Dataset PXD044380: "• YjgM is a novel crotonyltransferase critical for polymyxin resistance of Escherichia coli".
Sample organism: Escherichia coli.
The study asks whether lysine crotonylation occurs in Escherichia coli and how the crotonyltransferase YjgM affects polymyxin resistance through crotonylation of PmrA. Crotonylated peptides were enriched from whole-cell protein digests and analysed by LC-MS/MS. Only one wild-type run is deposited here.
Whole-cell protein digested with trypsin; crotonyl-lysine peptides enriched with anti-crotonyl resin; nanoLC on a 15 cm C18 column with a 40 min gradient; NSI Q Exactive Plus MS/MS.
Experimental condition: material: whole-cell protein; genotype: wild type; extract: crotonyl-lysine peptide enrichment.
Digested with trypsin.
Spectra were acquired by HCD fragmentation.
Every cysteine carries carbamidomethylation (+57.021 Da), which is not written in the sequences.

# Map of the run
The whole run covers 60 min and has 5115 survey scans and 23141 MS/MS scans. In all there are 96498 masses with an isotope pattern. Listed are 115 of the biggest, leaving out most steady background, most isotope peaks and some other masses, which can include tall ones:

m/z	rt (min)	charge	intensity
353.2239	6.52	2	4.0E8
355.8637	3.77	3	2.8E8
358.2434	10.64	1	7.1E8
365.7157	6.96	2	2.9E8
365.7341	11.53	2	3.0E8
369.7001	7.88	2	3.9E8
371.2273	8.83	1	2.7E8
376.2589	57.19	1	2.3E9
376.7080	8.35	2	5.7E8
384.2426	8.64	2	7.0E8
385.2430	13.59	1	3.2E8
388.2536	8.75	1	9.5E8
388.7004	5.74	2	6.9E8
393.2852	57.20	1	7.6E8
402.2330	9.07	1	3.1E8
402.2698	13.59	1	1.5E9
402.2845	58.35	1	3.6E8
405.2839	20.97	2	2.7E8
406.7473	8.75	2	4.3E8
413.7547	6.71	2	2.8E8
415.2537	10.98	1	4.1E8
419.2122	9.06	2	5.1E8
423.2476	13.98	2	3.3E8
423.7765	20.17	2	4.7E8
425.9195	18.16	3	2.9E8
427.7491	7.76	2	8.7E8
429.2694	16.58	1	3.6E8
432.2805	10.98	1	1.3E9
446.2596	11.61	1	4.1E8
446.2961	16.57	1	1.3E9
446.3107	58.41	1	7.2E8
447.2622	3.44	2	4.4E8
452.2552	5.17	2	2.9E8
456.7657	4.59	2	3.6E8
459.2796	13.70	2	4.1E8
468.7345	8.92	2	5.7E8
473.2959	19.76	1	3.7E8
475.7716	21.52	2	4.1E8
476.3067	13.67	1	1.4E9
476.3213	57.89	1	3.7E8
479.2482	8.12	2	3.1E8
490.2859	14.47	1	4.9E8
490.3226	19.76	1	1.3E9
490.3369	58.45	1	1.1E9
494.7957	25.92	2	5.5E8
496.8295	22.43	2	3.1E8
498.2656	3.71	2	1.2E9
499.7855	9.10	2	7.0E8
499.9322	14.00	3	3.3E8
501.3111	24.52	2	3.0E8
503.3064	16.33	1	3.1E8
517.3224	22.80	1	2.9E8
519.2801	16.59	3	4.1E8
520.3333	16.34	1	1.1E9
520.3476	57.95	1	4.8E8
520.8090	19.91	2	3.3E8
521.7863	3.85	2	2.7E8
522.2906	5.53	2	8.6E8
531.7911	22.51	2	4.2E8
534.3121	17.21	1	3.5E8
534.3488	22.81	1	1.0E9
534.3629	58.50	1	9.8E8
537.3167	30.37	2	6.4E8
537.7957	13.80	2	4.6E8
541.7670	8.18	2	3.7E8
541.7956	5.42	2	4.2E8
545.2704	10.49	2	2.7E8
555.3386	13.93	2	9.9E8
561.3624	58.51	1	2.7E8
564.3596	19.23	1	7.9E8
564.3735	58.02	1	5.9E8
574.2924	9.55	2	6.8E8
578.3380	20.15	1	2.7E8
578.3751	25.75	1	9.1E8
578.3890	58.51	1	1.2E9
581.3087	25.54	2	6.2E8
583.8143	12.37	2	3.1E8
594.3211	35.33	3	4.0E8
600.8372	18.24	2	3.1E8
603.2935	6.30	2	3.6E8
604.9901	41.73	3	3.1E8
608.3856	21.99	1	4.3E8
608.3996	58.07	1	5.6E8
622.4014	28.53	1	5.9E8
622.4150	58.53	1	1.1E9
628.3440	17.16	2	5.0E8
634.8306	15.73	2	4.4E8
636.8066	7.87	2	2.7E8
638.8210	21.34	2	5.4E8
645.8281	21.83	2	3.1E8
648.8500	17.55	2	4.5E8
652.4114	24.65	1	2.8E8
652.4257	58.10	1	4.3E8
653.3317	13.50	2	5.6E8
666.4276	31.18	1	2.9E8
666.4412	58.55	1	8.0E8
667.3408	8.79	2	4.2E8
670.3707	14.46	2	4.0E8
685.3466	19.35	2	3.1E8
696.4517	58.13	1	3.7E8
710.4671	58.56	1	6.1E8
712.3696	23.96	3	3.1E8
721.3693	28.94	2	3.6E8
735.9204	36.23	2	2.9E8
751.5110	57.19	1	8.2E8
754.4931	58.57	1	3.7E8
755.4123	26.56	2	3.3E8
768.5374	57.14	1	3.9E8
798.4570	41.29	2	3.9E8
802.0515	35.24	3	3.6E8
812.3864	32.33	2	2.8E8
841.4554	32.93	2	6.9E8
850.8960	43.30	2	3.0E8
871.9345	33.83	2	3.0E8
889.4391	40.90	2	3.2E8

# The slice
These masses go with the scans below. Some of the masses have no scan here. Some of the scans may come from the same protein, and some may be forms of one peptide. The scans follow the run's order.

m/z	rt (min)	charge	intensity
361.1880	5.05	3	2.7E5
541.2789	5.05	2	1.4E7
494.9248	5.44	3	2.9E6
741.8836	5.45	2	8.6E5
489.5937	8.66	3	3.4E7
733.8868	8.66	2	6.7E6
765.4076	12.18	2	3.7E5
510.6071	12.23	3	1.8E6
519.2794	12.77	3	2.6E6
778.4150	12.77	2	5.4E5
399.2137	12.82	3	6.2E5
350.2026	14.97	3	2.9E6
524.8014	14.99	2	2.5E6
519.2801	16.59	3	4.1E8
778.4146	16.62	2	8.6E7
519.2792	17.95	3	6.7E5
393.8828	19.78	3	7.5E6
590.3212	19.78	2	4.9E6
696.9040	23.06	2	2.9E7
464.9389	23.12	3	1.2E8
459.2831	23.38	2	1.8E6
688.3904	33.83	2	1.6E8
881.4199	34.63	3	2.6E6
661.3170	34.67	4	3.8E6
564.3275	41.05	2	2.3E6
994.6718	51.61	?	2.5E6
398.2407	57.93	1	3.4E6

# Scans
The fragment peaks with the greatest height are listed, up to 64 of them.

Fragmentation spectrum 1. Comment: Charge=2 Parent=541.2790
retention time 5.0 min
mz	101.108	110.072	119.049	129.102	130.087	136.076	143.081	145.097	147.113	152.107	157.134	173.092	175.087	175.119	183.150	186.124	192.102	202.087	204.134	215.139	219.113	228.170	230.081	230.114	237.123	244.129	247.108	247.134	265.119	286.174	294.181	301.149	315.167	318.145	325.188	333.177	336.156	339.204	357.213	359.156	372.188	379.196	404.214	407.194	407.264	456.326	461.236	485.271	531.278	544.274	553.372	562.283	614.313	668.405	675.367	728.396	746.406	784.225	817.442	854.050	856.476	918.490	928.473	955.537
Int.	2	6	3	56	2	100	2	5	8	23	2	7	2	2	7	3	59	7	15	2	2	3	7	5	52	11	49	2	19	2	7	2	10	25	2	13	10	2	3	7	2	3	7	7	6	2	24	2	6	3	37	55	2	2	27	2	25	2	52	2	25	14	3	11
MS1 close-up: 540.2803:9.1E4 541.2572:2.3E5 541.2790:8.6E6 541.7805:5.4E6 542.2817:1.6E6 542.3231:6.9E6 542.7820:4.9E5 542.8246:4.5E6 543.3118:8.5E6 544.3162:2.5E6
Candidate peptides:
1) YTAAITGAEGK (0.99)
Source protein: Small ribosomal subunit protein bS6 (rpsF, P0A4D1)
Assignments:
m/z 101.108: K immonium
m/z 129.102: y1-H2O+
m/z 130.087: y1-NH3+
m/z 136.076: Y immonium
m/z 143.081: internal AA
m/z 145.097: internal TA-CO
m/z 147.113: y1+
m/z 173.092: internal TA
m/z 186.124: y2-H2O+
m/z 204.134: y2+
m/z 215.139: internal IT
m/z 230.114: internal TGA
m/z 237.123: a2+
m/z 244.129: internal TAA
m/z 247.108: b2-H2O+
m/z 265.119: b2+
m/z 286.174: internal AIT
m/z 315.167: y3-H2O+
m/z 318.145: b3-H2O+
m/z 333.177: y3+
m/z 336.156: b3+
m/z 357.213: internal TAAI
m/z 359.156: internal TGAE
m/z 379.196: a4+
m/z 404.214: y4+
m/z 407.194: b4+
m/z 461.236: y5+
m/z 544.274: y6-H2O+
m/z 562.283: y6+
m/z 675.367: y7+
m/z 728.396: y8-H2O+
m/z 746.406: y8+
m/z 817.442: y9+
m/z 918.490: y10+

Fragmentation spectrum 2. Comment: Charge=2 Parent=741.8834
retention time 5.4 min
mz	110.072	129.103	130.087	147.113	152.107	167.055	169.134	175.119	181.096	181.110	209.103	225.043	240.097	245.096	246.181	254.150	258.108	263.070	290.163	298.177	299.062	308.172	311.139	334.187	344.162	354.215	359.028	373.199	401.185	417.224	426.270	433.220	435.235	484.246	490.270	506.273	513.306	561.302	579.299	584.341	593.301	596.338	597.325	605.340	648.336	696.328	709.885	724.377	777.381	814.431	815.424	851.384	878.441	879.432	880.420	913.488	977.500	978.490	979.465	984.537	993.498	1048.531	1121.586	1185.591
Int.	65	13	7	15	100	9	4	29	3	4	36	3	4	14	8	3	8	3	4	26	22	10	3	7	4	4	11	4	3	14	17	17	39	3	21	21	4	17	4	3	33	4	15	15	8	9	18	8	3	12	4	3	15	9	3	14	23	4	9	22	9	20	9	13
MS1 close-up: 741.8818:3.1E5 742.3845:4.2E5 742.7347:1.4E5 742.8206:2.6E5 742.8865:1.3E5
Candidate peptides:
1) TK(cr)HAVTEASPM(ox)VK (0.99)
Source protein: Small ribosomal subunit protein bS6 (rpsF, P0A4D1)
Assignments:
m/z 110.072: H immonium
m/z 129.103: y1-H2O+
m/z 130.087: y1-NH3+
m/z 147.113: y1+
m/z 181.110: internal HA-CO
m/z 209.103: internal HA
m/z 245.096: internal PM(ox)
m/z 246.181: y2+
m/z 298.177: b2+
m/z 308.172: internal HAV
m/z 334.187: internal K(cr)H
m/z 344.162: internal PM(ox)V
m/z 417.224: b3-H2O+
m/z 426.270: y4-CH4SO+
m/z 435.235: b3+
m/z 490.270: y4+
m/z 506.273: b4+
m/z 513.306: y5-CH4SO+
m/z 561.302: y11-CH4SO++
m/z 584.341: y6-CH4SO+
m/z 593.301: y11++
m/z 605.340: b5+
m/z 648.336: y6+
m/z 709.885: p-CH4SO++
m/z 777.381: y7+
m/z 814.431: y8-CH4SO+
m/z 977.500: y9+
m/z 984.537: y10-CH4SO+
m/z 993.498: b9+
m/z 1048.531: y10+
m/z 1185.591: y11+

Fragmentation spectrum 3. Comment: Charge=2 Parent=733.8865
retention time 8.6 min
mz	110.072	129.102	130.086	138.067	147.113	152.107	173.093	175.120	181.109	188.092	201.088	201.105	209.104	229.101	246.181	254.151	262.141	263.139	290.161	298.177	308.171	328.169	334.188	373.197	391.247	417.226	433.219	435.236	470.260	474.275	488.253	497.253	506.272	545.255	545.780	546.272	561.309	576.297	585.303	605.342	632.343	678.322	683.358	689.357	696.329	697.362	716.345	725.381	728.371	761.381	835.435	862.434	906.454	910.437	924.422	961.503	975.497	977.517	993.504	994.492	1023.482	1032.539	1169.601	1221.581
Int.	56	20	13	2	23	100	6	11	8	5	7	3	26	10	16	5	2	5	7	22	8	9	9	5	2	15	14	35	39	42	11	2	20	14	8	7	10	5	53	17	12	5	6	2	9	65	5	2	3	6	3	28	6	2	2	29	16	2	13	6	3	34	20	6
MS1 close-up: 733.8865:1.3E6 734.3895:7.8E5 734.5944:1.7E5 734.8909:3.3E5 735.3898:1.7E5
Relative to scan 2, the neutral mass is about 15.99 Da lighter. Recurring here: scan 2's b2+, b3+, b4+, b5+, b9+, y1+ and y2+. Shifted by that mass: scan 2's y4+ to 474.275, y6+ to 632.343, y7+ to 761.381, y9+ to 961.503, y10+ to 1032.539.
Candidate peptides:
1) TK(cr)HAVTEASPMVK (0.99)
Source protein: Small ribosomal subunit protein bS6 (rpsF, P0A4D1)
Assignments:
m/z 110.072: H immonium
m/z 129.102: y1-H2O+
m/z 130.086: y1-NH3+
m/z 147.113: y1+
m/z 173.093: internal EA-CO
m/z 181.109: internal HA-CO
m/z 201.088: internal EA
m/z 201.105: internal PM-CO
m/z 209.104: internal HA
m/z 229.101: internal PM
m/z 246.181: y2+
m/z 298.177: b2+
m/z 308.171: internal HAV
m/z 328.169: internal PMV
m/z 334.188: internal K(cr)H
m/z 417.226: b3-H2O+
m/z 435.236: b3+
m/z 474.275: y4+
m/z 497.253: b9++
m/z 506.272: b4+
m/z 545.780: b10++
m/z 561.309: y5+
m/z 576.297: y11-H2O++
m/z 585.303: y11++
m/z 605.342: b5+
m/z 632.343: y6+
m/z 683.358: y12++
m/z 689.357: b6-NH3+
m/z 725.381: p-NH3++
m/z 761.381: y7+
m/z 835.435: b7+
m/z 862.434: y8+
m/z 961.503: y9+
m/z 975.497: b9-H2O+
m/z 993.504: b9+
m/z 1032.539: y10+
m/z 1169.601: y11+
m/z 1221.581: b11+

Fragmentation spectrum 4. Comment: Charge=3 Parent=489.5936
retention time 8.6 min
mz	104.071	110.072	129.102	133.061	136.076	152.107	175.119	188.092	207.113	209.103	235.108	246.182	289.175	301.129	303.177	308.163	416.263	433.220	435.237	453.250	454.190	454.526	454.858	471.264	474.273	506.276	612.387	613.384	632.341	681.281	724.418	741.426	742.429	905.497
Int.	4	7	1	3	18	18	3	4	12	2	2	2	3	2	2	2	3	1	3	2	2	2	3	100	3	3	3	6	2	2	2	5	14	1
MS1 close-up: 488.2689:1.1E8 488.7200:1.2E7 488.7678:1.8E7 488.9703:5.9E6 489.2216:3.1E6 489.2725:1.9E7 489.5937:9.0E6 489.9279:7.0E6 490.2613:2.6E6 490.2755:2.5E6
The same neutral mass as scan 3, at another charge and at about the same time. Recurring here: that scan's b3+, b4+, y2+, y4+ and y6+.
Candidate peptides:
1) TK(cr)HAVTEASPMVK (0.90)
Source protein: Small ribosomal subunit protein bS6 (rpsF, P0A4D1)
Assignments:
m/z 110.072: H immonium
m/z 129.102: y1-H2O+
m/z 246.182: y2+
m/z 303.177: b5++
m/z 308.163: y6-NH3++
m/z 435.237: b3+
m/z 474.273: y4+
m/z 506.276: b4+
m/z 632.341: y6+

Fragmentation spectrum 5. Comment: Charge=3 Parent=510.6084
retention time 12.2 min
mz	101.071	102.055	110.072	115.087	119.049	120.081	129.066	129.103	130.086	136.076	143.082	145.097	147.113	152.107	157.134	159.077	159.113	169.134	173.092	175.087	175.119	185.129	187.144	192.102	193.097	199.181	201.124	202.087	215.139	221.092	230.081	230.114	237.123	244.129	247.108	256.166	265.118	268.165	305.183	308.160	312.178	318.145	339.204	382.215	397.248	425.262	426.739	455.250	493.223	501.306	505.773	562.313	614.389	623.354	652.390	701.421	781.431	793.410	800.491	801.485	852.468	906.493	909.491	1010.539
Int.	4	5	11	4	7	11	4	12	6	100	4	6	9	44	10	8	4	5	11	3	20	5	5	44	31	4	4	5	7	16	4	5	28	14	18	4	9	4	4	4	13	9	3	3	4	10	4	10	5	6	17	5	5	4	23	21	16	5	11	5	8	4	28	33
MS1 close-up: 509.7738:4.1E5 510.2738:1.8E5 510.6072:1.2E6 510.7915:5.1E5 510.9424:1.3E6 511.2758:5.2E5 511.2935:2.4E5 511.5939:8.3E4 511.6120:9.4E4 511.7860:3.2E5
Relative to scan 1, the neutral mass is about 448.26 Da heavier. Recurring here: that scan's b2+. Shifted by that mass: that scan's y2+ to 652.390 (y5+ here), y3+ to 781.431 (y6+ here), y4+ to 852.468 (y7+ here), y5+ to 909.491 (y8+ here), y6+ to 1010.539 (y9+ here).
Candidate peptides:
1) YTAAITGAEGK(ac)IHR (0.90)
Source protein: Small ribosomal subunit protein bS6 (rpsF, P0A4D1)
Assignments:
m/z 101.071: internal GA-CO
m/z 102.055: E immonium
m/z 110.072: H immonium
m/z 115.087: internal AA-CO
m/z 129.066: internal GA
m/z 136.076: Y immonium
m/z 143.082: internal AA
m/z 145.097: internal TA-CO
m/z 157.134: internal AI-CO
m/z 159.077: internal TG
m/z 173.092: internal TA
m/z 175.119: y1+
m/z 185.129: internal AI
m/z 187.144: internal IT-CO
m/z 215.139: internal IT
m/z 230.114: internal TGA
m/z 237.123: a2+
m/z 244.129: internal TAA
m/z 247.108: b2-H2O+
m/z 256.166: internal AAI
m/z 265.118: b2+
m/z 308.160: a3+
m/z 312.178: y2+
m/z 318.145: b3-H2O+
m/z 382.215: y6-H2O++
m/z 425.262: y3+
m/z 426.739: y7++
m/z 455.250: y8++
m/z 505.773: y9++
m/z 562.313: y10++
m/z 652.390: y5+
m/z 781.431: y6+
m/z 852.468: y7+
m/z 909.491: y8+
m/z 1010.539: y9+

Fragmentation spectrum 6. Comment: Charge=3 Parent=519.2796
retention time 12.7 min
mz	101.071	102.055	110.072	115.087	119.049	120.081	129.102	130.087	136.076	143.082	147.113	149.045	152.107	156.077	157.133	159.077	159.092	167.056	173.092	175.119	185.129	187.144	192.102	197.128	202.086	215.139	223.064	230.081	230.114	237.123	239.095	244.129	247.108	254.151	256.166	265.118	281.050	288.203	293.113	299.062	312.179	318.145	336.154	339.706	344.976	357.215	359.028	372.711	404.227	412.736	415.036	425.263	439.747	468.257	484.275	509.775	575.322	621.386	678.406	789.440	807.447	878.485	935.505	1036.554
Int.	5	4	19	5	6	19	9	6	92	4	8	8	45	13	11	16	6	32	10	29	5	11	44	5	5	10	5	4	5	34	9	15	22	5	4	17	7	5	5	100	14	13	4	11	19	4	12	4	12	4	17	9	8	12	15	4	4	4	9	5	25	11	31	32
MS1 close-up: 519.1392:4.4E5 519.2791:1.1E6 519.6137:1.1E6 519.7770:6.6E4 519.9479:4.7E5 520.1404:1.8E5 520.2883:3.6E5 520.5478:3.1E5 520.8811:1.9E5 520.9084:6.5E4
Compared with scan 5, the neutral mass is about 26.01 Da heavier. The peaks in common include scan 5's b2+, y1+, y2+ and y3+. Moved by the same mass, divided by the ion's charge: that scan's y5+ to 678.406, y6+ to 807.447, y7+ to 878.485, y7++ to 439.747, y8+ to 935.505.
Candidate peptides:
1) YTAAITGAEGK(cr)IHR (0.99)
Source protein: Small ribosomal subunit protein bS6 (rpsF, P0A4D1)
Assignments:
m/z 102.055: E immonium
m/z 110.072: H immonium
m/z 115.087: internal AA-CO
m/z 136.076: Y immonium
m/z 143.082: internal AA
m/z 157.133: internal AI-CO
m/z 159.077: internal TG
m/z 173.092: internal TA
m/z 175.119: y1+
m/z 185.129: internal AI
m/z 187.144: internal IT-CO
m/z 197.128: internal IT-H2O
m/z 215.139: internal IT
m/z 230.114: internal TGA
m/z 237.123: a2+
m/z 244.129: internal TAA
m/z 247.108: b2-H2O+
m/z 254.151: internal GK(cr)
m/z 256.166: internal AAI
m/z 265.118: b2+
m/z 312.179: y2+
m/z 318.145: b3-H2O+
m/z 336.154: b3+
m/z 339.706: y5++
m/z 357.215: internal TAAI
m/z 404.227: y6++
m/z 425.263: y3+
m/z 439.747: y7++
m/z 468.257: y8++
m/z 509.775: y9-H2O++
m/z 575.322: y10++
m/z 621.386: y4+
m/z 678.406: y5+
m/z 789.440: y6-H2O+
m/z 807.447: y6+
m/z 878.485: y7+
m/z 935.505: y8+
m/z 1036.554: y9+

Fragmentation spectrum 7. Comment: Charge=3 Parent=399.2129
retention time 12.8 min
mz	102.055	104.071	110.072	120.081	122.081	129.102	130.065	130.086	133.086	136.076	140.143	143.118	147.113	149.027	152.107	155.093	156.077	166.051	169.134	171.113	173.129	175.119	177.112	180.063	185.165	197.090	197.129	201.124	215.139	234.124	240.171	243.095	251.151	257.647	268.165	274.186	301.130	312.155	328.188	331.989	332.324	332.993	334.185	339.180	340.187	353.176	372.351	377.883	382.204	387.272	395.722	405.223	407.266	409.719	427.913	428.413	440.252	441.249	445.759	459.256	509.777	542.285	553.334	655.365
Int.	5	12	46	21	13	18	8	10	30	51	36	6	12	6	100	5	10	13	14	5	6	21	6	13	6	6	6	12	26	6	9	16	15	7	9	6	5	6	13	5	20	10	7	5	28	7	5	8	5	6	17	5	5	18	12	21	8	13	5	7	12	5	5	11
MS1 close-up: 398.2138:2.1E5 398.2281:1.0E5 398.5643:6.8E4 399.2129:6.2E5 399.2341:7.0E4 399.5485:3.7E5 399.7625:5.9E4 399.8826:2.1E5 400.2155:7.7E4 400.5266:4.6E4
Candidate peptides:
1) LHK(cr)AHYVLM(ox) (0.45)
Source protein: Small ribosomal subunit protein bS6 (rpsF, P0A4D1), if the peptide is right
Assignments:
m/z 102.055: y1-CH4SO+
m/z 110.072: H immonium
m/z 136.076: Y immonium
m/z 166.051: y1+
m/z 215.139: y2-CH4SO+
m/z 251.151: b2+
m/z 328.188: b5++
m/z 377.883: p-CH4SO+++
m/z 405.223: internal HK(cr)A
m/z 409.719: b6++
m/z 459.256: b7++
m/z 542.285: internal HK(cr)AH
m/z 655.365: b5+

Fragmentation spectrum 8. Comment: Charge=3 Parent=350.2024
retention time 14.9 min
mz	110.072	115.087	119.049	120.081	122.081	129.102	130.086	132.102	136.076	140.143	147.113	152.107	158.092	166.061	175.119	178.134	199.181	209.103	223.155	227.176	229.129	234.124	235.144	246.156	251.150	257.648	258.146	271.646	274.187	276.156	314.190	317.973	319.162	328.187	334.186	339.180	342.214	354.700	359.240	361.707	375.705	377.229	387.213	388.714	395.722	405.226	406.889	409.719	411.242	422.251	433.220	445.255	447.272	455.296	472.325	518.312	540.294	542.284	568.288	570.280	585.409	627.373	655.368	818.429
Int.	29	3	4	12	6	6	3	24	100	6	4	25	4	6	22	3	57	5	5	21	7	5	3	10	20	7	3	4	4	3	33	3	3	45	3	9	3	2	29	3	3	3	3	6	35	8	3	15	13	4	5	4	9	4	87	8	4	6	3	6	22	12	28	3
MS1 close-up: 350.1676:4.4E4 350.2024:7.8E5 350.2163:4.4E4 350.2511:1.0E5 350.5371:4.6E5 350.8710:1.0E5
Candidate peptides:
1) LHK(cr)AHYVL (0.90)
Source protein: Small ribosomal subunit protein bS6 (rpsF, P0A4D1)
Assignments:
m/z 110.072: H immonium
m/z 132.102: y1+
m/z 136.076: Y immonium
m/z 223.155: a2+
m/z 251.150: b2+
m/z 328.187: b5++
m/z 405.226: internal HK(cr)A
m/z 409.719: b6++
m/z 447.272: b3+
m/z 518.312: b4+
m/z 542.284: internal HK(cr)AH
m/z 568.288: internal K(cr)AHY
m/z 627.373: a5+
m/z 655.368: b5+
m/z 818.429: b6+

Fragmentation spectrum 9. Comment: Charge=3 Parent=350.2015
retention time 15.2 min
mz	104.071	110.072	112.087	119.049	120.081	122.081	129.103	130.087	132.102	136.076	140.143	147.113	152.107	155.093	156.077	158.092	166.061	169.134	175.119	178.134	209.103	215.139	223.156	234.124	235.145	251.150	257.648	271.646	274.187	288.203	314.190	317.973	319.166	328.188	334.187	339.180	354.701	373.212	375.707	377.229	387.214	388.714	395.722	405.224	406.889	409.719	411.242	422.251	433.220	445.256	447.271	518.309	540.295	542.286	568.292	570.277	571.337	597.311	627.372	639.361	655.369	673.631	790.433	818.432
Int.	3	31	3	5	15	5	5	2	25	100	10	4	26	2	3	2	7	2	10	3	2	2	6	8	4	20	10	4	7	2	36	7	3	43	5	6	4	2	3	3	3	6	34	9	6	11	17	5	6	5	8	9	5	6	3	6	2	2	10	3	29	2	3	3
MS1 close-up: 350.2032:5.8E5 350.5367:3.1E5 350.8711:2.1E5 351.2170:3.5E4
The same precursor as scan 8 and at about the same time. Recurring here: that scan's b2+, b3+, b4+, b5+, b5++, b6+, b6++ and y1+.
Candidate peptides:
1) LHK(cr)AHYVL (0.90)
Source protein: Small ribosomal subunit protein bS6 (rpsF, P0A4D1)
Assignments:
m/z 110.072: H immonium
m/z 132.102: y1+
m/z 136.076: Y immonium
m/z 209.103: internal AH
m/z 223.156: a2+
m/z 251.150: b2+
m/z 328.188: b5++
m/z 334.187: internal HK(cr)
m/z 405.224: internal HK(cr)A
m/z 409.719: b6++
m/z 447.271: b3+
m/z 518.309: b4+
m/z 542.286: internal HK(cr)AH
m/z 568.292: internal K(cr)AHY
m/z 627.372: a5+
m/z 655.369: b5+
m/z 790.433: a6+
m/z 818.432: b6+

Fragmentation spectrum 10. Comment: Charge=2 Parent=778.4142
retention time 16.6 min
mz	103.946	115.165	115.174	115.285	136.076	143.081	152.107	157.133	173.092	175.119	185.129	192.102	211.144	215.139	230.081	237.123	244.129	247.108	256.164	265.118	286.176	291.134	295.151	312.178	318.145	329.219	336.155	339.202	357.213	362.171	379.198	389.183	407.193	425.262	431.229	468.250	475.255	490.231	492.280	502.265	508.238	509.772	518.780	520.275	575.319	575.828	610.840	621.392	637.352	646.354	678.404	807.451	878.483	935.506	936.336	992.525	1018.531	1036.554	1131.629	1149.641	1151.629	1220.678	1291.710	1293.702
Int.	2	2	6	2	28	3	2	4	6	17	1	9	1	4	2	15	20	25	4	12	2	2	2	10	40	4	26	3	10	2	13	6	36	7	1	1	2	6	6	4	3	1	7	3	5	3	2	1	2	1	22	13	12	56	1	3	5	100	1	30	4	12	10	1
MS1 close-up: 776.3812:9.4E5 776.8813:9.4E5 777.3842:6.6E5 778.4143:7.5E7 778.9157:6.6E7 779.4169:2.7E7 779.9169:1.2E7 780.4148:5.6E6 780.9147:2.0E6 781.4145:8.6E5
Same neutral mass as scan 6, at another charge, but 4 min later. Recurring here: scan 6's y2+, y3+, y5+, y6+, y7+, y8+, y9+ and y10++.
Candidate peptides:
1) YTAAITGAEGK(cr)IHR (0.99)
Source protein: Small ribosomal subunit protein bS6 (rpsF, P0A4D1)
Assignments:
m/z 136.076: Y immonium
m/z 143.081: internal AA
m/z 157.133: internal AI-CO
m/z 173.092: internal TA
m/z 175.119: y1+
m/z 185.129: internal AI
m/z 215.139: internal IT
m/z 237.123: a2+
m/z 244.129: internal TAA
m/z 247.108: b2-H2O+
m/z 256.164: internal AAI
m/z 265.118: b2+
m/z 286.176: internal AIT
m/z 295.151: y2-NH3+
m/z 312.178: y2+
m/z 318.145: b3-H2O+
m/z 336.155: b3+
m/z 357.213: internal TAAI
m/z 379.198: a4+
m/z 389.183: b4-H2O+
m/z 407.193: b4+
m/z 425.262: y3+
m/z 431.229: y7-NH3++
m/z 492.280: a5+
m/z 502.265: b5-H2O+
m/z 509.772: y9-H2O++
m/z 518.780: y9++
m/z 520.275: b5+
m/z 575.319: y10++
m/z 610.840: y11++
m/z 637.352: y12-H2O++
m/z 646.354: y12++
m/z 678.404: y5+
m/z 807.451: y6+
m/z 878.483: y7+
m/z 935.506: y8+
m/z 1036.554: y9+
m/z 1131.629: y10-H2O+
m/z 1149.641: y10+
m/z 1220.678: y11+
m/z 1291.710: y12+

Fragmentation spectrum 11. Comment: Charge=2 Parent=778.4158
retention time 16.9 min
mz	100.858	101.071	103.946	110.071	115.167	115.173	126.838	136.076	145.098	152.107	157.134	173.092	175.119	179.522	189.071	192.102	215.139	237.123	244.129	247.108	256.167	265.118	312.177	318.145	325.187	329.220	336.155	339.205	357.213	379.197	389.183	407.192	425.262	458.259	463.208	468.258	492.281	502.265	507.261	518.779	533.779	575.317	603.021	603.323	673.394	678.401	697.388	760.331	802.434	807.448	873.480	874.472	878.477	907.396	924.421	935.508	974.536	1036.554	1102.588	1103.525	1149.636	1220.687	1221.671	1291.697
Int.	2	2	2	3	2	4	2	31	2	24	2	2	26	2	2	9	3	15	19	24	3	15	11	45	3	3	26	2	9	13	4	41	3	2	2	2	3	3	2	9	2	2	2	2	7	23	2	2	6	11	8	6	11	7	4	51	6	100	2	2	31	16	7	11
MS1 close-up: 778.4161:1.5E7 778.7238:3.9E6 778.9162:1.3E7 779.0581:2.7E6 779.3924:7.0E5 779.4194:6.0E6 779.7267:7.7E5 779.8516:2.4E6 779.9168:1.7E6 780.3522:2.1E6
Same neutral mass as scan 6, at another charge, but 4 min later. Shared peaks include scan 6's y3+, y5+, y6+, y7+, y8+, y8++, y9+ and y10++.
Candidate peptides:
1) YTAAITGAEGK(cr)IHR (0.99)
Source protein: Small ribosomal subunit protein bS6 (rpsF, P0A4D1)
Assignments:
m/z 110.071: H immonium
m/z 136.076: Y immonium
m/z 145.098: internal TA-CO
m/z 173.092: internal TA
m/z 175.119: y1+
m/z 215.139: internal IT
m/z 237.123: a2+
m/z 244.129: internal TAA
m/z 247.108: b2-H2O+
m/z 256.167: internal AAI
m/z 265.118: b2+
m/z 312.177: y2+
m/z 318.145: b3-H2O+
m/z 336.155: b3+
m/z 357.213: internal TAAI
m/z 379.197: a4+
m/z 389.183: b4-H2O+
m/z 407.192: b4+
m/z 425.262: y3+
m/z 468.258: y8++
m/z 502.265: b5-H2O+
m/z 518.779: y9++
m/z 575.317: y10++
m/z 678.401: y5+
m/z 807.448: y6+
m/z 878.477: y7+
m/z 935.508: y8+
m/z 1036.554: y9+
m/z 1149.636: y10+
m/z 1220.687: y11+
m/z 1291.697: y12+

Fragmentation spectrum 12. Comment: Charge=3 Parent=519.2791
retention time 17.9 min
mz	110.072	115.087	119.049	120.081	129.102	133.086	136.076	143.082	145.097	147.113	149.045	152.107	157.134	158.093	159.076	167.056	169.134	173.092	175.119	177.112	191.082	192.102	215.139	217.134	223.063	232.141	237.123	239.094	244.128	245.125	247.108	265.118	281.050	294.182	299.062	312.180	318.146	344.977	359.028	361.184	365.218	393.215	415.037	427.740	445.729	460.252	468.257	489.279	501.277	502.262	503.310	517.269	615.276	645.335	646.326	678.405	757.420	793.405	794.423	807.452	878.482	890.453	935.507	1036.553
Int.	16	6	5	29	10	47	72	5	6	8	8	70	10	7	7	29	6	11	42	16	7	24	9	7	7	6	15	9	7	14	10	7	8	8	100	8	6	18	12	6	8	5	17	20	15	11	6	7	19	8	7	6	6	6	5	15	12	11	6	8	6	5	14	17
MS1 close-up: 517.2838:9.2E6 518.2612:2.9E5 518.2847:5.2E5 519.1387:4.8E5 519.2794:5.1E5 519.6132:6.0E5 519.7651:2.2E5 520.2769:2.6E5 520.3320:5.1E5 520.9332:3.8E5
Same precursor as scan 6, but 5 min later. Shared peaks include scan 6's y1+, y2+, y5+, y6+, y7+, y8+, y8++ and y9+.
Candidate peptides:
1) YTAAITGAEGK(cr)IHR (0.99)
Source protein: Small ribosomal subunit protein bS6 (rpsF, P0A4D1)
Assignments:
m/z 110.072: H immonium
m/z 136.076: Y immonium
m/z 158.093: y1-NH3+
m/z 175.119: y1+
m/z 237.123: a2+
m/z 244.128: internal TAA
m/z 247.108: b2-H2O+
m/z 265.118: b2+
m/z 312.180: y2+
m/z 318.146: b3-H2O+
m/z 468.257: y8++
m/z 502.262: b5-H2O+
m/z 678.405: y5+
m/z 807.452: y6+
m/z 878.482: y7+
m/z 935.507: y8+
m/z 1036.553: y9+

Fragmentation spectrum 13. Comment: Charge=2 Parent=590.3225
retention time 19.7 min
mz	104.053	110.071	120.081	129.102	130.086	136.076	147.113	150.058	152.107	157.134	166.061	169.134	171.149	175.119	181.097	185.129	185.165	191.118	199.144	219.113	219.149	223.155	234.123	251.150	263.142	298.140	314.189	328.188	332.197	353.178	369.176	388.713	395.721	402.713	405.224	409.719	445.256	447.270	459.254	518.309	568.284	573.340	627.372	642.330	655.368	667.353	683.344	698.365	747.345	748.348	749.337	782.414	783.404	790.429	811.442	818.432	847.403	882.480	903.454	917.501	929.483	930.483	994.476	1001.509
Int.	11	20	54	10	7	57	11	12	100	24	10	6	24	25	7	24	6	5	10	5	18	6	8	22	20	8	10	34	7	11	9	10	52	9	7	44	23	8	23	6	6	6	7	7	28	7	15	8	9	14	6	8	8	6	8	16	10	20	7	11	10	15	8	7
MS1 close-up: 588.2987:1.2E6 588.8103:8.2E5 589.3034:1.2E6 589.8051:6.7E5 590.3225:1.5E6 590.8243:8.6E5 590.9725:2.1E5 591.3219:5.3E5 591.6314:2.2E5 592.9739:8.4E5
Against scan 8, this peptide measures about 131.05 Da heavier. The peaks in common include scan 8's b2+, b3+, b4+, b5+, b5++, b6+ and b6++. Moved by the same mass: that scan's y1+ to 263.142 (y2+ here).
Candidate peptides:
1) LHK(cr)AHYVLM (0.90)
Source protein: Small ribosomal subunit protein bS6 (rpsF, P0A4D1)
Assignments:
m/z 104.053: M immonium
m/z 110.071: H immonium
m/z 136.076: Y immonium
m/z 150.058: y1+
m/z 223.155: a2+
m/z 251.150: b2+
m/z 263.142: y2+
m/z 328.188: b5++
m/z 405.224: internal HK(cr)A
m/z 409.719: b6++
m/z 447.270: b3+
m/z 459.254: b7++
m/z 518.309: b4+
m/z 568.284: internal K(cr)AHY
m/z 627.372: a5+
m/z 655.368: b5+
m/z 818.432: b6+
m/z 917.501: b7+

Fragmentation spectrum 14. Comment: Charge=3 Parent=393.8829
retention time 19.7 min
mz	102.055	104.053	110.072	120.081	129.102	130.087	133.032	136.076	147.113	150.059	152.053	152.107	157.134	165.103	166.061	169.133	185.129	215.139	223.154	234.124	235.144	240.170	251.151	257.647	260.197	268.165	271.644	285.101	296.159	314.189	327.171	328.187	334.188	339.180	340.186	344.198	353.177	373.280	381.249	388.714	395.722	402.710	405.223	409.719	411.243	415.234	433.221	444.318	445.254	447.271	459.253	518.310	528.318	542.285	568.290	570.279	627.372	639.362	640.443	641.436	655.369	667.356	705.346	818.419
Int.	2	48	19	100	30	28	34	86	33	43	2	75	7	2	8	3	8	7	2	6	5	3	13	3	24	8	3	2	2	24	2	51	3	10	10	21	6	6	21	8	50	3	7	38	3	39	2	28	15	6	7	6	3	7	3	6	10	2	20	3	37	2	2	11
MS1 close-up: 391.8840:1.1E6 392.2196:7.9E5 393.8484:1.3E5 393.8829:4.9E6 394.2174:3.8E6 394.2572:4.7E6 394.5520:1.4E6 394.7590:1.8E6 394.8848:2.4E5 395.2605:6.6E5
Same neutral mass as scan 13, in a different charge state and at about the same time. The peaks in common include scan 13's b2+, b3+, b4+, b5+, b5++, b6++, b7++ and y1+.
Candidate peptides:
1) LHK(cr)AHYVLM (0.90)
Source protein: Small ribosomal subunit protein bS6 (rpsF, P0A4D1)
Assignments:
m/z 104.053: M immonium
m/z 110.072: H immonium
m/z 136.076: Y immonium
m/z 150.059: y1+
m/z 223.154: a2+
m/z 251.151: b2+
m/z 328.187: b5++
m/z 344.198: y3-H2O+
m/z 405.223: internal HK(cr)A
m/z 409.719: b6++
m/z 447.271: b3+
m/z 459.253: b7++
m/z 518.310: b4+
m/z 542.285: internal HK(cr)AH
m/z 568.290: internal K(cr)AHY
m/z 627.372: a5+
m/z 655.369: b5+

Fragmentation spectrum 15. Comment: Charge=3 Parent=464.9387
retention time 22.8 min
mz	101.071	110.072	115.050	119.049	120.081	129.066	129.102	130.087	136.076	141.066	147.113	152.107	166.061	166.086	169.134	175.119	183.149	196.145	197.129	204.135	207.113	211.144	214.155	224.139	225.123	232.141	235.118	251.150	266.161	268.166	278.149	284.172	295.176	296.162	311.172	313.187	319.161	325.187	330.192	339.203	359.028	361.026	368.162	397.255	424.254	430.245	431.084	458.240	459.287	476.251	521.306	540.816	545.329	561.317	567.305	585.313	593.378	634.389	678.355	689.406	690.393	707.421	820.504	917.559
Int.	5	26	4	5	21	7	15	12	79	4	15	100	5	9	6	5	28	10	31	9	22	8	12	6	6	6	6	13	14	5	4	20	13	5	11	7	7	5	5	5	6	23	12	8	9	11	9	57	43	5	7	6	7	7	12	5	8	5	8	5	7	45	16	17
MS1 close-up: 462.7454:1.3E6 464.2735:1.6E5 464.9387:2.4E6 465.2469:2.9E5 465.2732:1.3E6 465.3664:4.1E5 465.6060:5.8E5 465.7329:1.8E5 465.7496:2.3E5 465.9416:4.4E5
Candidate peptides:
1) QLAYPINK(cr)LHK (0.99)
Source protein: Small ribosomal subunit protein bS6 (rpsF, P0A4D1)
Assignments:
m/z 101.071: a1+
m/z 110.072: H immonium
m/z 129.102: y1-H2O+
m/z 130.087: y1-NH3+
m/z 136.076: Y immonium
m/z 147.113: y1+
m/z 183.149: internal PI-CO
m/z 211.144: internal PI
m/z 214.155: a2+
m/z 224.139: b2-H2O+
m/z 225.123: b2-NH3+
m/z 251.150: internal LH
m/z 266.161: y2-H2O+
m/z 284.172: y2+
m/z 295.176: b3-H2O+
m/z 296.162: b3-NH3+
m/z 311.172: internal NK(cr)
m/z 313.187: b3+
m/z 325.187: internal PIN
m/z 397.255: y3+
m/z 424.254: internal INK(cr)
m/z 458.240: b4-H2O+
m/z 459.287: y7++
m/z 476.251: b4+
m/z 521.306: internal PINK(cr)
m/z 540.816: y8++
m/z 561.317: internal NK(cr)LH
m/z 593.378: y4+
m/z 634.389: internal PINK(cr)L
m/z 690.393: y5-NH3+
m/z 707.421: y5+
m/z 820.504: y6+
m/z 917.559: y7+

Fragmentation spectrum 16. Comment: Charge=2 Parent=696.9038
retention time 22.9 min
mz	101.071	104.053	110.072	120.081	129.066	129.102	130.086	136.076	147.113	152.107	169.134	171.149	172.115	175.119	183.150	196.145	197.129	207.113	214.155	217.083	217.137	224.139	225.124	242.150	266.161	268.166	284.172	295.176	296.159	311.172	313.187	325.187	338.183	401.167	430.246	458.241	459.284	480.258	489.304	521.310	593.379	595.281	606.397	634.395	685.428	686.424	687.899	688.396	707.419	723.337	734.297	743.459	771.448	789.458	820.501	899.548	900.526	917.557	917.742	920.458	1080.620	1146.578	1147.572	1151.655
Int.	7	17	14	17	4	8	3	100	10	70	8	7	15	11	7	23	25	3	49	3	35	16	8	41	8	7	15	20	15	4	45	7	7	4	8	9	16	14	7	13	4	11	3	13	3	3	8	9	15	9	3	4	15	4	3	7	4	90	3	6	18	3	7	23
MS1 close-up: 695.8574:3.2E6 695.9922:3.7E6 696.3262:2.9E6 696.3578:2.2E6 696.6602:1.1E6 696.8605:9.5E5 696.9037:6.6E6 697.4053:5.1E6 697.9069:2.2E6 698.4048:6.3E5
Same neutral mass as scan 15, at another charge and at about the same time. Shared peaks include scan 15's b3+, y1+, y2+, y4+, y5+, y6+, y7+ and y7++.
Candidate peptides:
1) QLAYPINK(cr)LHK (0.99)
Source protein: Small ribosomal subunit protein bS6 (rpsF, P0A4D1)
Assignments:
m/z 101.071: a1+
m/z 110.072: H immonium
m/z 129.102: y1-H2O+
m/z 130.086: y1-NH3+
m/z 136.076: Y immonium
m/z 147.113: y1+
m/z 214.155: a2+
m/z 224.139: b2-H2O+
m/z 225.124: b2-NH3+
m/z 242.150: b2+
m/z 266.161: y2-H2O+
m/z 284.172: y2+
m/z 295.176: b3-H2O+
m/z 296.159: b3-NH3+
m/z 311.172: internal NK(cr)
m/z 313.187: b3+
m/z 325.187: internal PIN
m/z 458.241: b4-H2O+
m/z 459.284: y7++
m/z 521.310: internal PINK(cr)
m/z 593.379: y4+
m/z 634.395: internal PINK(cr)L
m/z 687.899: p-H2O++
m/z 688.396: p-NH3++
m/z 707.419: y5+
m/z 771.448: internal PINK(cr)LH
m/z 820.501: y6+
m/z 900.526: y7-NH3+
m/z 917.557: y7+
m/z 1080.620: y8+
m/z 1151.655: y9+

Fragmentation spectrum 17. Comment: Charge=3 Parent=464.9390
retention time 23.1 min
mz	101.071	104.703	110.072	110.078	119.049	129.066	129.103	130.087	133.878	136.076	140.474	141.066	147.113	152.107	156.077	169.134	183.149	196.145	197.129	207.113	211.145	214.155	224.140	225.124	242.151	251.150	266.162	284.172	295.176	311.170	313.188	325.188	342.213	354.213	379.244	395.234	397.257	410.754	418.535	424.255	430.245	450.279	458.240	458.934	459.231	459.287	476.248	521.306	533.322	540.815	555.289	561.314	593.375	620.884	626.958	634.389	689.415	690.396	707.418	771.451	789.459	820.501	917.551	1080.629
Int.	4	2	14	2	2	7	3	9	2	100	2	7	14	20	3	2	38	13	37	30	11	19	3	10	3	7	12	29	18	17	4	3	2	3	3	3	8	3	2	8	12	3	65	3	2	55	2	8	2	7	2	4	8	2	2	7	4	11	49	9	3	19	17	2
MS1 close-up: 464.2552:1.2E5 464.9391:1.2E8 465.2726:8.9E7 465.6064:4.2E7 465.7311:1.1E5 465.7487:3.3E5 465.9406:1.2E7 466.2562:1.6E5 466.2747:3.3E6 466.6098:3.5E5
Same precursor as scan 15 and at about the same time. Shared peaks include scan 15's y2+, y3+, y4+, y5+, y6+, y7+, y7++ and y8++.
Candidate peptides:
1) QLAYPINK(cr)LHK (0.99)
Source protein: Small ribosomal subunit protein bS6 (rpsF, P0A4D1)
Assignments:
m/z 101.071: a1+
m/z 110.072: H immonium
m/z 129.103: y1-H2O+
m/z 130.087: y1-NH3+
m/z 136.076: Y immonium
m/z 147.113: y1+
m/z 183.149: internal PI-CO
m/z 211.145: internal PI
m/z 214.155: a2+
m/z 224.140: b2-H2O+
m/z 225.124: b2-NH3+
m/z 242.151: b2+
m/z 251.150: internal LH
m/z 266.162: y2-H2O+
m/z 284.172: y2+
m/z 295.176: b3-H2O+
m/z 311.170: internal NK(cr)
m/z 313.188: b3+
m/z 325.188: internal PIN
m/z 354.213: y5++
m/z 379.244: y3-H2O+
m/z 397.257: y3+
m/z 410.754: y6++
m/z 424.255: internal INK(cr)
m/z 458.240: b4-H2O+
m/z 458.934: p-H2O+++
m/z 459.231: b4-NH3+
m/z 459.287: y7++
m/z 476.248: b4+
m/z 521.306: internal PINK(cr)
m/z 540.815: y8++
m/z 555.289: b5-H2O+
m/z 561.314: internal NK(cr)LH
m/z 593.375: y4+
m/z 634.389: internal PINK(cr)L
m/z 690.396: y5-NH3+
m/z 707.418: y5+
m/z 771.451: internal PINK(cr)LH
m/z 820.501: y6+
m/z 917.551: y7+
m/z 1080.629: y8+

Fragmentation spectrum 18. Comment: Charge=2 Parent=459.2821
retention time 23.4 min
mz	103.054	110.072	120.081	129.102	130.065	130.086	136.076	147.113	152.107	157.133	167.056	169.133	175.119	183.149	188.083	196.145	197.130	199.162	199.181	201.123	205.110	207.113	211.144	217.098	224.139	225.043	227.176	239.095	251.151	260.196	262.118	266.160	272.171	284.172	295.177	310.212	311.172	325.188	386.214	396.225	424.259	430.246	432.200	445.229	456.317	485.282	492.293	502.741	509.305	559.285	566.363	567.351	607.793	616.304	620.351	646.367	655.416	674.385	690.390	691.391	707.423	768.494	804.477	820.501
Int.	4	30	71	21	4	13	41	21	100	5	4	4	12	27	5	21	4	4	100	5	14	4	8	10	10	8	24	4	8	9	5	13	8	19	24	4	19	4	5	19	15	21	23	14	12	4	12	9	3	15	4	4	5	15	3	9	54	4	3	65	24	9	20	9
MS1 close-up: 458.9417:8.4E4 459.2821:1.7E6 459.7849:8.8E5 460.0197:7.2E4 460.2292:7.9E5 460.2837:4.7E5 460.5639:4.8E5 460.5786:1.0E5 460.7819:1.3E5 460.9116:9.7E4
Candidate peptides:
1) PINK(cr)LHK (0.40)
Source protein: Small ribosomal subunit protein bS6 (rpsF, P0A4D1), if the peptide is right
Assignments:
m/z 110.072: H immonium
m/z 129.102: y1-H2O+
m/z 130.086: y1-NH3+
m/z 147.113: y1+
m/z 183.149: a2+
m/z 211.144: b2+
m/z 266.160: y2-H2O+
m/z 284.172: y2+
m/z 325.188: b3+
m/z 690.390: y5-NH3+
m/z 707.423: y5+
m/z 820.501: y6+

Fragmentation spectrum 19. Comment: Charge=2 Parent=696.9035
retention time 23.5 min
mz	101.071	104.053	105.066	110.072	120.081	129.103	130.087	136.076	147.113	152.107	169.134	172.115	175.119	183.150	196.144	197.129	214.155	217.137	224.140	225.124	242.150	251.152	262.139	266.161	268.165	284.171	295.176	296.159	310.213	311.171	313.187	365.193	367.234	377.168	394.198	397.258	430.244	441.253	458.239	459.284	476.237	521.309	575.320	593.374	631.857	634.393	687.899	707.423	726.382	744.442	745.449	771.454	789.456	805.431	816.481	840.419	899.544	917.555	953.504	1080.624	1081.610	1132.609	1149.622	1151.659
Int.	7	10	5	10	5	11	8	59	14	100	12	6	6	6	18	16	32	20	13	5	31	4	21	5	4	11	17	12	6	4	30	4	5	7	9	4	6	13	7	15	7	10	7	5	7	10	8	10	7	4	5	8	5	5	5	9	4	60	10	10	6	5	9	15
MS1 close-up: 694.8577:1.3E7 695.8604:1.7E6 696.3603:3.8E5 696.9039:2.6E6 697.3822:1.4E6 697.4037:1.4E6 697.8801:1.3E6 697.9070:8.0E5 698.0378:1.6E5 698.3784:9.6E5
The same precursor as scan 16. The peaks in common include scan 16's y1+, y2+, y4+, y5+, y7+, y7++, y8+ and y9+.
Candidate peptides:
1) QLAYPINK(cr)LHK (0.99)
Source protein: Small ribosomal subunit protein bS6 (rpsF, P0A4D1)
Assignments:
m/z 101.071: a1+
m/z 110.072: H immonium
m/z 129.103: y1-H2O+
m/z 130.087: y1-NH3+
m/z 136.076: Y immonium
m/z 147.113: y1+
m/z 214.155: a2+
m/z 224.140: b2-H2O+
m/z 225.124: b2-NH3+
m/z 242.150: b2+
m/z 251.152: internal LH
m/z 266.161: y2-H2O+
m/z 284.171: y2+
m/z 295.176: b3-H2O+
m/z 296.159: b3-NH3+
m/z 310.213: internal K(cr)L
m/z 311.171: internal NK(cr)
m/z 313.187: b3+
m/z 397.258: y3+
m/z 458.239: b4-H2O+
m/z 459.284: y7++
m/z 521.309: internal PINK(cr)
m/z 593.374: y4+
m/z 634.393: internal PINK(cr)L
m/z 687.899: p-H2O++
m/z 707.423: y5+
m/z 771.454: internal PINK(cr)LH
m/z 917.555: y7+
m/z 1080.624: y8+
m/z 1151.659: y9+

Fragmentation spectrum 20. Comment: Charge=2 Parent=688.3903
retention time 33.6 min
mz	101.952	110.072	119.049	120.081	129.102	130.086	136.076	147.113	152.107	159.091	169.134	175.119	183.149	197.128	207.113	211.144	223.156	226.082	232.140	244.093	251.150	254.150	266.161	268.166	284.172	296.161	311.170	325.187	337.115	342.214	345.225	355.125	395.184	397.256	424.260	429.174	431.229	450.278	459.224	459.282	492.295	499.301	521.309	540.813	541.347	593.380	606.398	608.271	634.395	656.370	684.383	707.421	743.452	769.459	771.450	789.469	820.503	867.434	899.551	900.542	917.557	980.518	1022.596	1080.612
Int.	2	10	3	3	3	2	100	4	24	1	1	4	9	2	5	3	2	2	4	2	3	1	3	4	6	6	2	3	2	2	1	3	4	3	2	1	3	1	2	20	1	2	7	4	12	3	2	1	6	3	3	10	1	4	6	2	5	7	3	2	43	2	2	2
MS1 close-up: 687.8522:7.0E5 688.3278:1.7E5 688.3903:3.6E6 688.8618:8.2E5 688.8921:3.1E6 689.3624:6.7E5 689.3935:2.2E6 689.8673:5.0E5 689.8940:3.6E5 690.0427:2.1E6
Against scan 19, this peptide measures about 17.03 Da lighter. Recurring here: scan 19's y1+, y2+, y3+, y4+, y5+, y7+, y7++ and y8+. Shifted by that mass: that scan's b3+ to 296.161.
Candidate peptides:
1) (pyro)-QLAYPINK(cr)LHK (0.99)
Source protein: Small ribosomal subunit protein bS6 (rpsF, P0A4D1)
Assignments:
m/z 110.072: H immonium
m/z 129.102: y1-H2O+
m/z 130.086: y1-NH3+
m/z 136.076: Y immonium
m/z 147.113: y1+
m/z 183.149: internal PI-CO
m/z 197.128: a2+
m/z 207.113: b2-H2O+
m/z 211.144: internal PI
m/z 223.156: internal LH-CO
m/z 251.150: internal LH
m/z 266.161: y2-H2O+
m/z 268.166: a3+
m/z 284.172: y2+
m/z 296.161: b3+
m/z 311.170: internal NK(cr)
m/z 325.187: internal PIN
m/z 397.256: y3+
m/z 431.229: a4+
m/z 459.224: b4+
m/z 459.282: y7++
m/z 521.309: internal PINK(cr)
m/z 540.813: y8++
m/z 593.380: y4+
m/z 634.395: internal PINK(cr)L
m/z 707.421: y5+
m/z 771.450: internal PINK(cr)LH
m/z 820.503: y6+
m/z 917.557: y7+
m/z 1080.612: y8+

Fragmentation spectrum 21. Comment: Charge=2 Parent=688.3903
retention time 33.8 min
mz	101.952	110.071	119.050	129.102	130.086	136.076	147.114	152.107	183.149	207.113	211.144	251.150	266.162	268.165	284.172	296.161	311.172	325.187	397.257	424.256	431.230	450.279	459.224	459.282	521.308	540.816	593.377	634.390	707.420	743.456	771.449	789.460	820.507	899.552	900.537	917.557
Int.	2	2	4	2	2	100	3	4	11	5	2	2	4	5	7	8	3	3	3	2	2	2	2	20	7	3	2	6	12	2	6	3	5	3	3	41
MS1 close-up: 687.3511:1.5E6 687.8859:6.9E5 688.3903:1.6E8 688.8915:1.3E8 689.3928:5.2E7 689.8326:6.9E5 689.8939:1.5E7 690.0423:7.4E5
The same precursor as scan 20 and at about the same time. The peaks in common include that scan's y2+, y3+, y4+, y5+, y6+, y7+, y7++ and y8++.
Candidate peptides:
1) (pyro)-QLAYPINK(cr)LHK (0.99)
Source protein: Small ribosomal subunit protein bS6 (rpsF, P0A4D1)
Assignments:
m/z 110.071: H immonium
m/z 129.102: y1-H2O+
m/z 130.086: y1-NH3+
m/z 136.076: Y immonium
m/z 147.114: y1+
m/z 183.149: internal PI-CO
m/z 207.113: b2-H2O+
m/z 211.144: internal PI
m/z 251.150: internal LH
m/z 266.162: y2-H2O+
m/z 268.165: a3+
m/z 284.172: y2+
m/z 296.161: b3+
m/z 311.172: internal NK(cr)
m/z 325.187: internal PIN
m/z 397.257: y3+
m/z 424.256: internal INK(cr)
m/z 431.230: a4+
m/z 459.224: b4+
m/z 459.282: y7++
m/z 521.308: internal PINK(cr)
m/z 540.816: y8++
m/z 593.377: y4+
m/z 634.390: internal PINK(cr)L
m/z 707.420: y5+
m/z 771.449: internal PINK(cr)LH
m/z 820.507: y6+
m/z 900.537: y7-NH3+
m/z 917.557: y7+

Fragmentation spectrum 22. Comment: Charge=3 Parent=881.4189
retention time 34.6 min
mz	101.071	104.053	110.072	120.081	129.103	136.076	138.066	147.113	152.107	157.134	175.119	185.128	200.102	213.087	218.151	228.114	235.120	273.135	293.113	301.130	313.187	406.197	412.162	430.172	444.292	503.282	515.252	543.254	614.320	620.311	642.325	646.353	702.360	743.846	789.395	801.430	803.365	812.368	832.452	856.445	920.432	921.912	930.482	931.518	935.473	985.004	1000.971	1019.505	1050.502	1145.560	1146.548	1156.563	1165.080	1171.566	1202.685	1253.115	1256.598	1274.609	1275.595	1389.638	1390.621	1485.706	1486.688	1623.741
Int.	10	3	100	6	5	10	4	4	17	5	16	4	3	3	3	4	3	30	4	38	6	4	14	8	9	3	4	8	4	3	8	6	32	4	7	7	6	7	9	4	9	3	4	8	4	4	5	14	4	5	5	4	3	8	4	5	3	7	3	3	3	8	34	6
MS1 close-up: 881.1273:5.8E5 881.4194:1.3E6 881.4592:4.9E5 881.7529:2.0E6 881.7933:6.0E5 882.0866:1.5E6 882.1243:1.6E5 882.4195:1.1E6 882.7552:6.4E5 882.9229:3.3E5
Candidate peptides:
1) HYEIVFMVHPDQSEQ(deam)VPGMIER (0.85)
2) HYEIVFMVHPDQ(deam)SEQVPGMIER (0.10)
The fragments leave the site open.
Source protein: Small ribosomal subunit protein bS6 (rpsF, P0A4D1)
Assignments, assuming the first:
m/z 101.071: Q immonium
m/z 104.053: M immonium
m/z 110.072: H immonium
m/z 120.081: F immonium
m/z 136.076: Y immonium
m/z 175.119: y1+
m/z 213.087: internal PD
m/z 235.120: internal HP
m/z 273.135: a2+
m/z 293.113: internal YE
m/z 301.130: b2+
m/z 406.197: internal YEI
m/z 412.162: b3-H2O+
m/z 430.172: b3+
m/z 543.254: b4+
m/z 642.325: b5+
m/z 702.360: y6+
m/z 743.846: y13++
m/z 789.395: b6+
m/z 801.430: y7+
m/z 803.365: y14-H2O++
m/z 812.368: y14++
m/z 920.432: b7+
m/z 930.482: y8+
m/z 1000.971: y17++
m/z 1019.505: b8+
m/z 1050.502: y18++
m/z 1146.548: y10+
m/z 1156.563: b9+
m/z 1171.566: y20++
m/z 1256.598: y11-H2O+
m/z 1274.609: y11+
m/z 1389.638: y12+
m/z 1486.688: y13+
m/z 1623.741: y14+

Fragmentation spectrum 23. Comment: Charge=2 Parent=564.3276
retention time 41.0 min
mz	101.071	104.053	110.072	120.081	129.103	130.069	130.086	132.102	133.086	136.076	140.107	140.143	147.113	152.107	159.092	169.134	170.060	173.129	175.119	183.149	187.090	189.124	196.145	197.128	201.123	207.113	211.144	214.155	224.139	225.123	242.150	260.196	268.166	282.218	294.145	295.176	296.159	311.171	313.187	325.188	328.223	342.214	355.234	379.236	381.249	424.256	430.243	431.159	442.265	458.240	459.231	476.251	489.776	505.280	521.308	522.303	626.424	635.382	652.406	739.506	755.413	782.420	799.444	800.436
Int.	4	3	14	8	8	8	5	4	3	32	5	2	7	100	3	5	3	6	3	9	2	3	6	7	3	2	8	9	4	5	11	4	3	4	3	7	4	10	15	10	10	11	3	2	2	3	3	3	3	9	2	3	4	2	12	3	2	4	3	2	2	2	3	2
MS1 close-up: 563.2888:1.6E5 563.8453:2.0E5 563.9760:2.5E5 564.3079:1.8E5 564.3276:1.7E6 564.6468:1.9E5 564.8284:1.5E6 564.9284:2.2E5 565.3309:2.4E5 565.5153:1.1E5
Compared with scan 19, this peptide measures about 265.15 Da lighter. The peaks in common include that scan's b2+ and b3+. Shifted by that mass: scan 19's y3+ to 132.102 (y1+ here), y4+ to 328.223 (y2+ here), y5+ to 442.265 (y3+ here), y7+ to 652.406 (y5+ here).
Candidate peptides:
1) QLAYPINK(cr)L (0.90)
Source protein: Small ribosomal subunit protein bS6 (rpsF, P0A4D1)
Assignments:
m/z 101.071: a1+
m/z 132.102: y1+
m/z 136.076: Y immonium
m/z 214.155: a2+
m/z 224.139: b2-H2O+
m/z 225.123: b2-NH3+
m/z 242.150: b2+
m/z 295.176: b3-H2O+
m/z 296.159: b3-NH3+
m/z 313.187: b3+
m/z 325.188: internal PIN
m/z 328.223: y2+
m/z 424.256: y3-H2O+
m/z 442.265: y3+
m/z 458.240: b4-H2O+
m/z 476.251: b4+
m/z 489.776: b8-H2O++
m/z 521.308: internal PINK(cr)
m/z 635.382: y5-NH3+
m/z 652.406: y5+
m/z 782.420: b7-H2O+
m/z 800.436: b7+

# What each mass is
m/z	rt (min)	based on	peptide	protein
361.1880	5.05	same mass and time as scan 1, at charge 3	YTAAITGAEGK	rpsF
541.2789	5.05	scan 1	YTAAITGAEGK	rpsF
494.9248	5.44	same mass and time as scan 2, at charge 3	TK(cr)HAVTEASPM(ox)VK	rpsF
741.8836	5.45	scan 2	TK(cr)HAVTEASPM(ox)VK	rpsF
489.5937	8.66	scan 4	TK(cr)HAVTEASPMVK	rpsF
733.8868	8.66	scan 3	TK(cr)HAVTEASPMVK	rpsF
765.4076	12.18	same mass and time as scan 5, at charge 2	YTAAITGAEGK(ac)IHR	rpsF
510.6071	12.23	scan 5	YTAAITGAEGK(ac)IHR	rpsF
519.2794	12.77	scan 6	YTAAITGAEGK(cr)IHR	rpsF
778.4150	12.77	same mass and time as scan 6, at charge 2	YTAAITGAEGK(cr)IHR	rpsF
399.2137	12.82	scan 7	LHK(cr)AHYVLM(ox) (only a guess)	rpsF, if the peptide is right
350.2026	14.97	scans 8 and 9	LHK(cr)AHYVL	rpsF
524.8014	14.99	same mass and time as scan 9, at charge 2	LHK(cr)AHYVL	rpsF
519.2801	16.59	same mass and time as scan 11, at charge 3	YTAAITGAEGK(cr)IHR	rpsF
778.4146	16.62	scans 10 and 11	YTAAITGAEGK(cr)IHR	rpsF
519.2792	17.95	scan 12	YTAAITGAEGK(cr)IHR	rpsF
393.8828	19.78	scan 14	LHK(cr)AHYVLM	rpsF
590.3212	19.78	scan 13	LHK(cr)AHYVLM	rpsF
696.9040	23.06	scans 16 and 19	QLAYPINK(cr)LHK	rpsF
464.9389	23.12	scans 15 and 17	QLAYPINK(cr)LHK	rpsF
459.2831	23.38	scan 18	PINK(cr)LHK (only a guess)	rpsF, if the peptide is right
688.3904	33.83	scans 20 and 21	(pyro)-QLAYPINK(cr)LHK	rpsF
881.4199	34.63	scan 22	HYEIVFMVHPDQSEQ(deam)VPGMIER (site uncertain)	rpsF
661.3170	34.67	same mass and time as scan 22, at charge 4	HYEIVFMVHPDQSEQ(deam)VPGMIER (site uncertain)	rpsF
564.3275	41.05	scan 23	QLAYPINK(cr)L	rpsF
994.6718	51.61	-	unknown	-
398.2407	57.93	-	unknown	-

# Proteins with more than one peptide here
- Scans 1, 2, 3, 4, 5, 6, 8, 9, 10, 11, 12, 13, 14, 15, 16, 17, 19, 20, 21, 22 and 23: 8 peptides of Small ribosomal subunit protein bS6 (rpsF, P0A4D1). These scans cover residues 3-38, 46-62 and 92-104 of its 131 residues. Scans 7 and 18 may belong here too.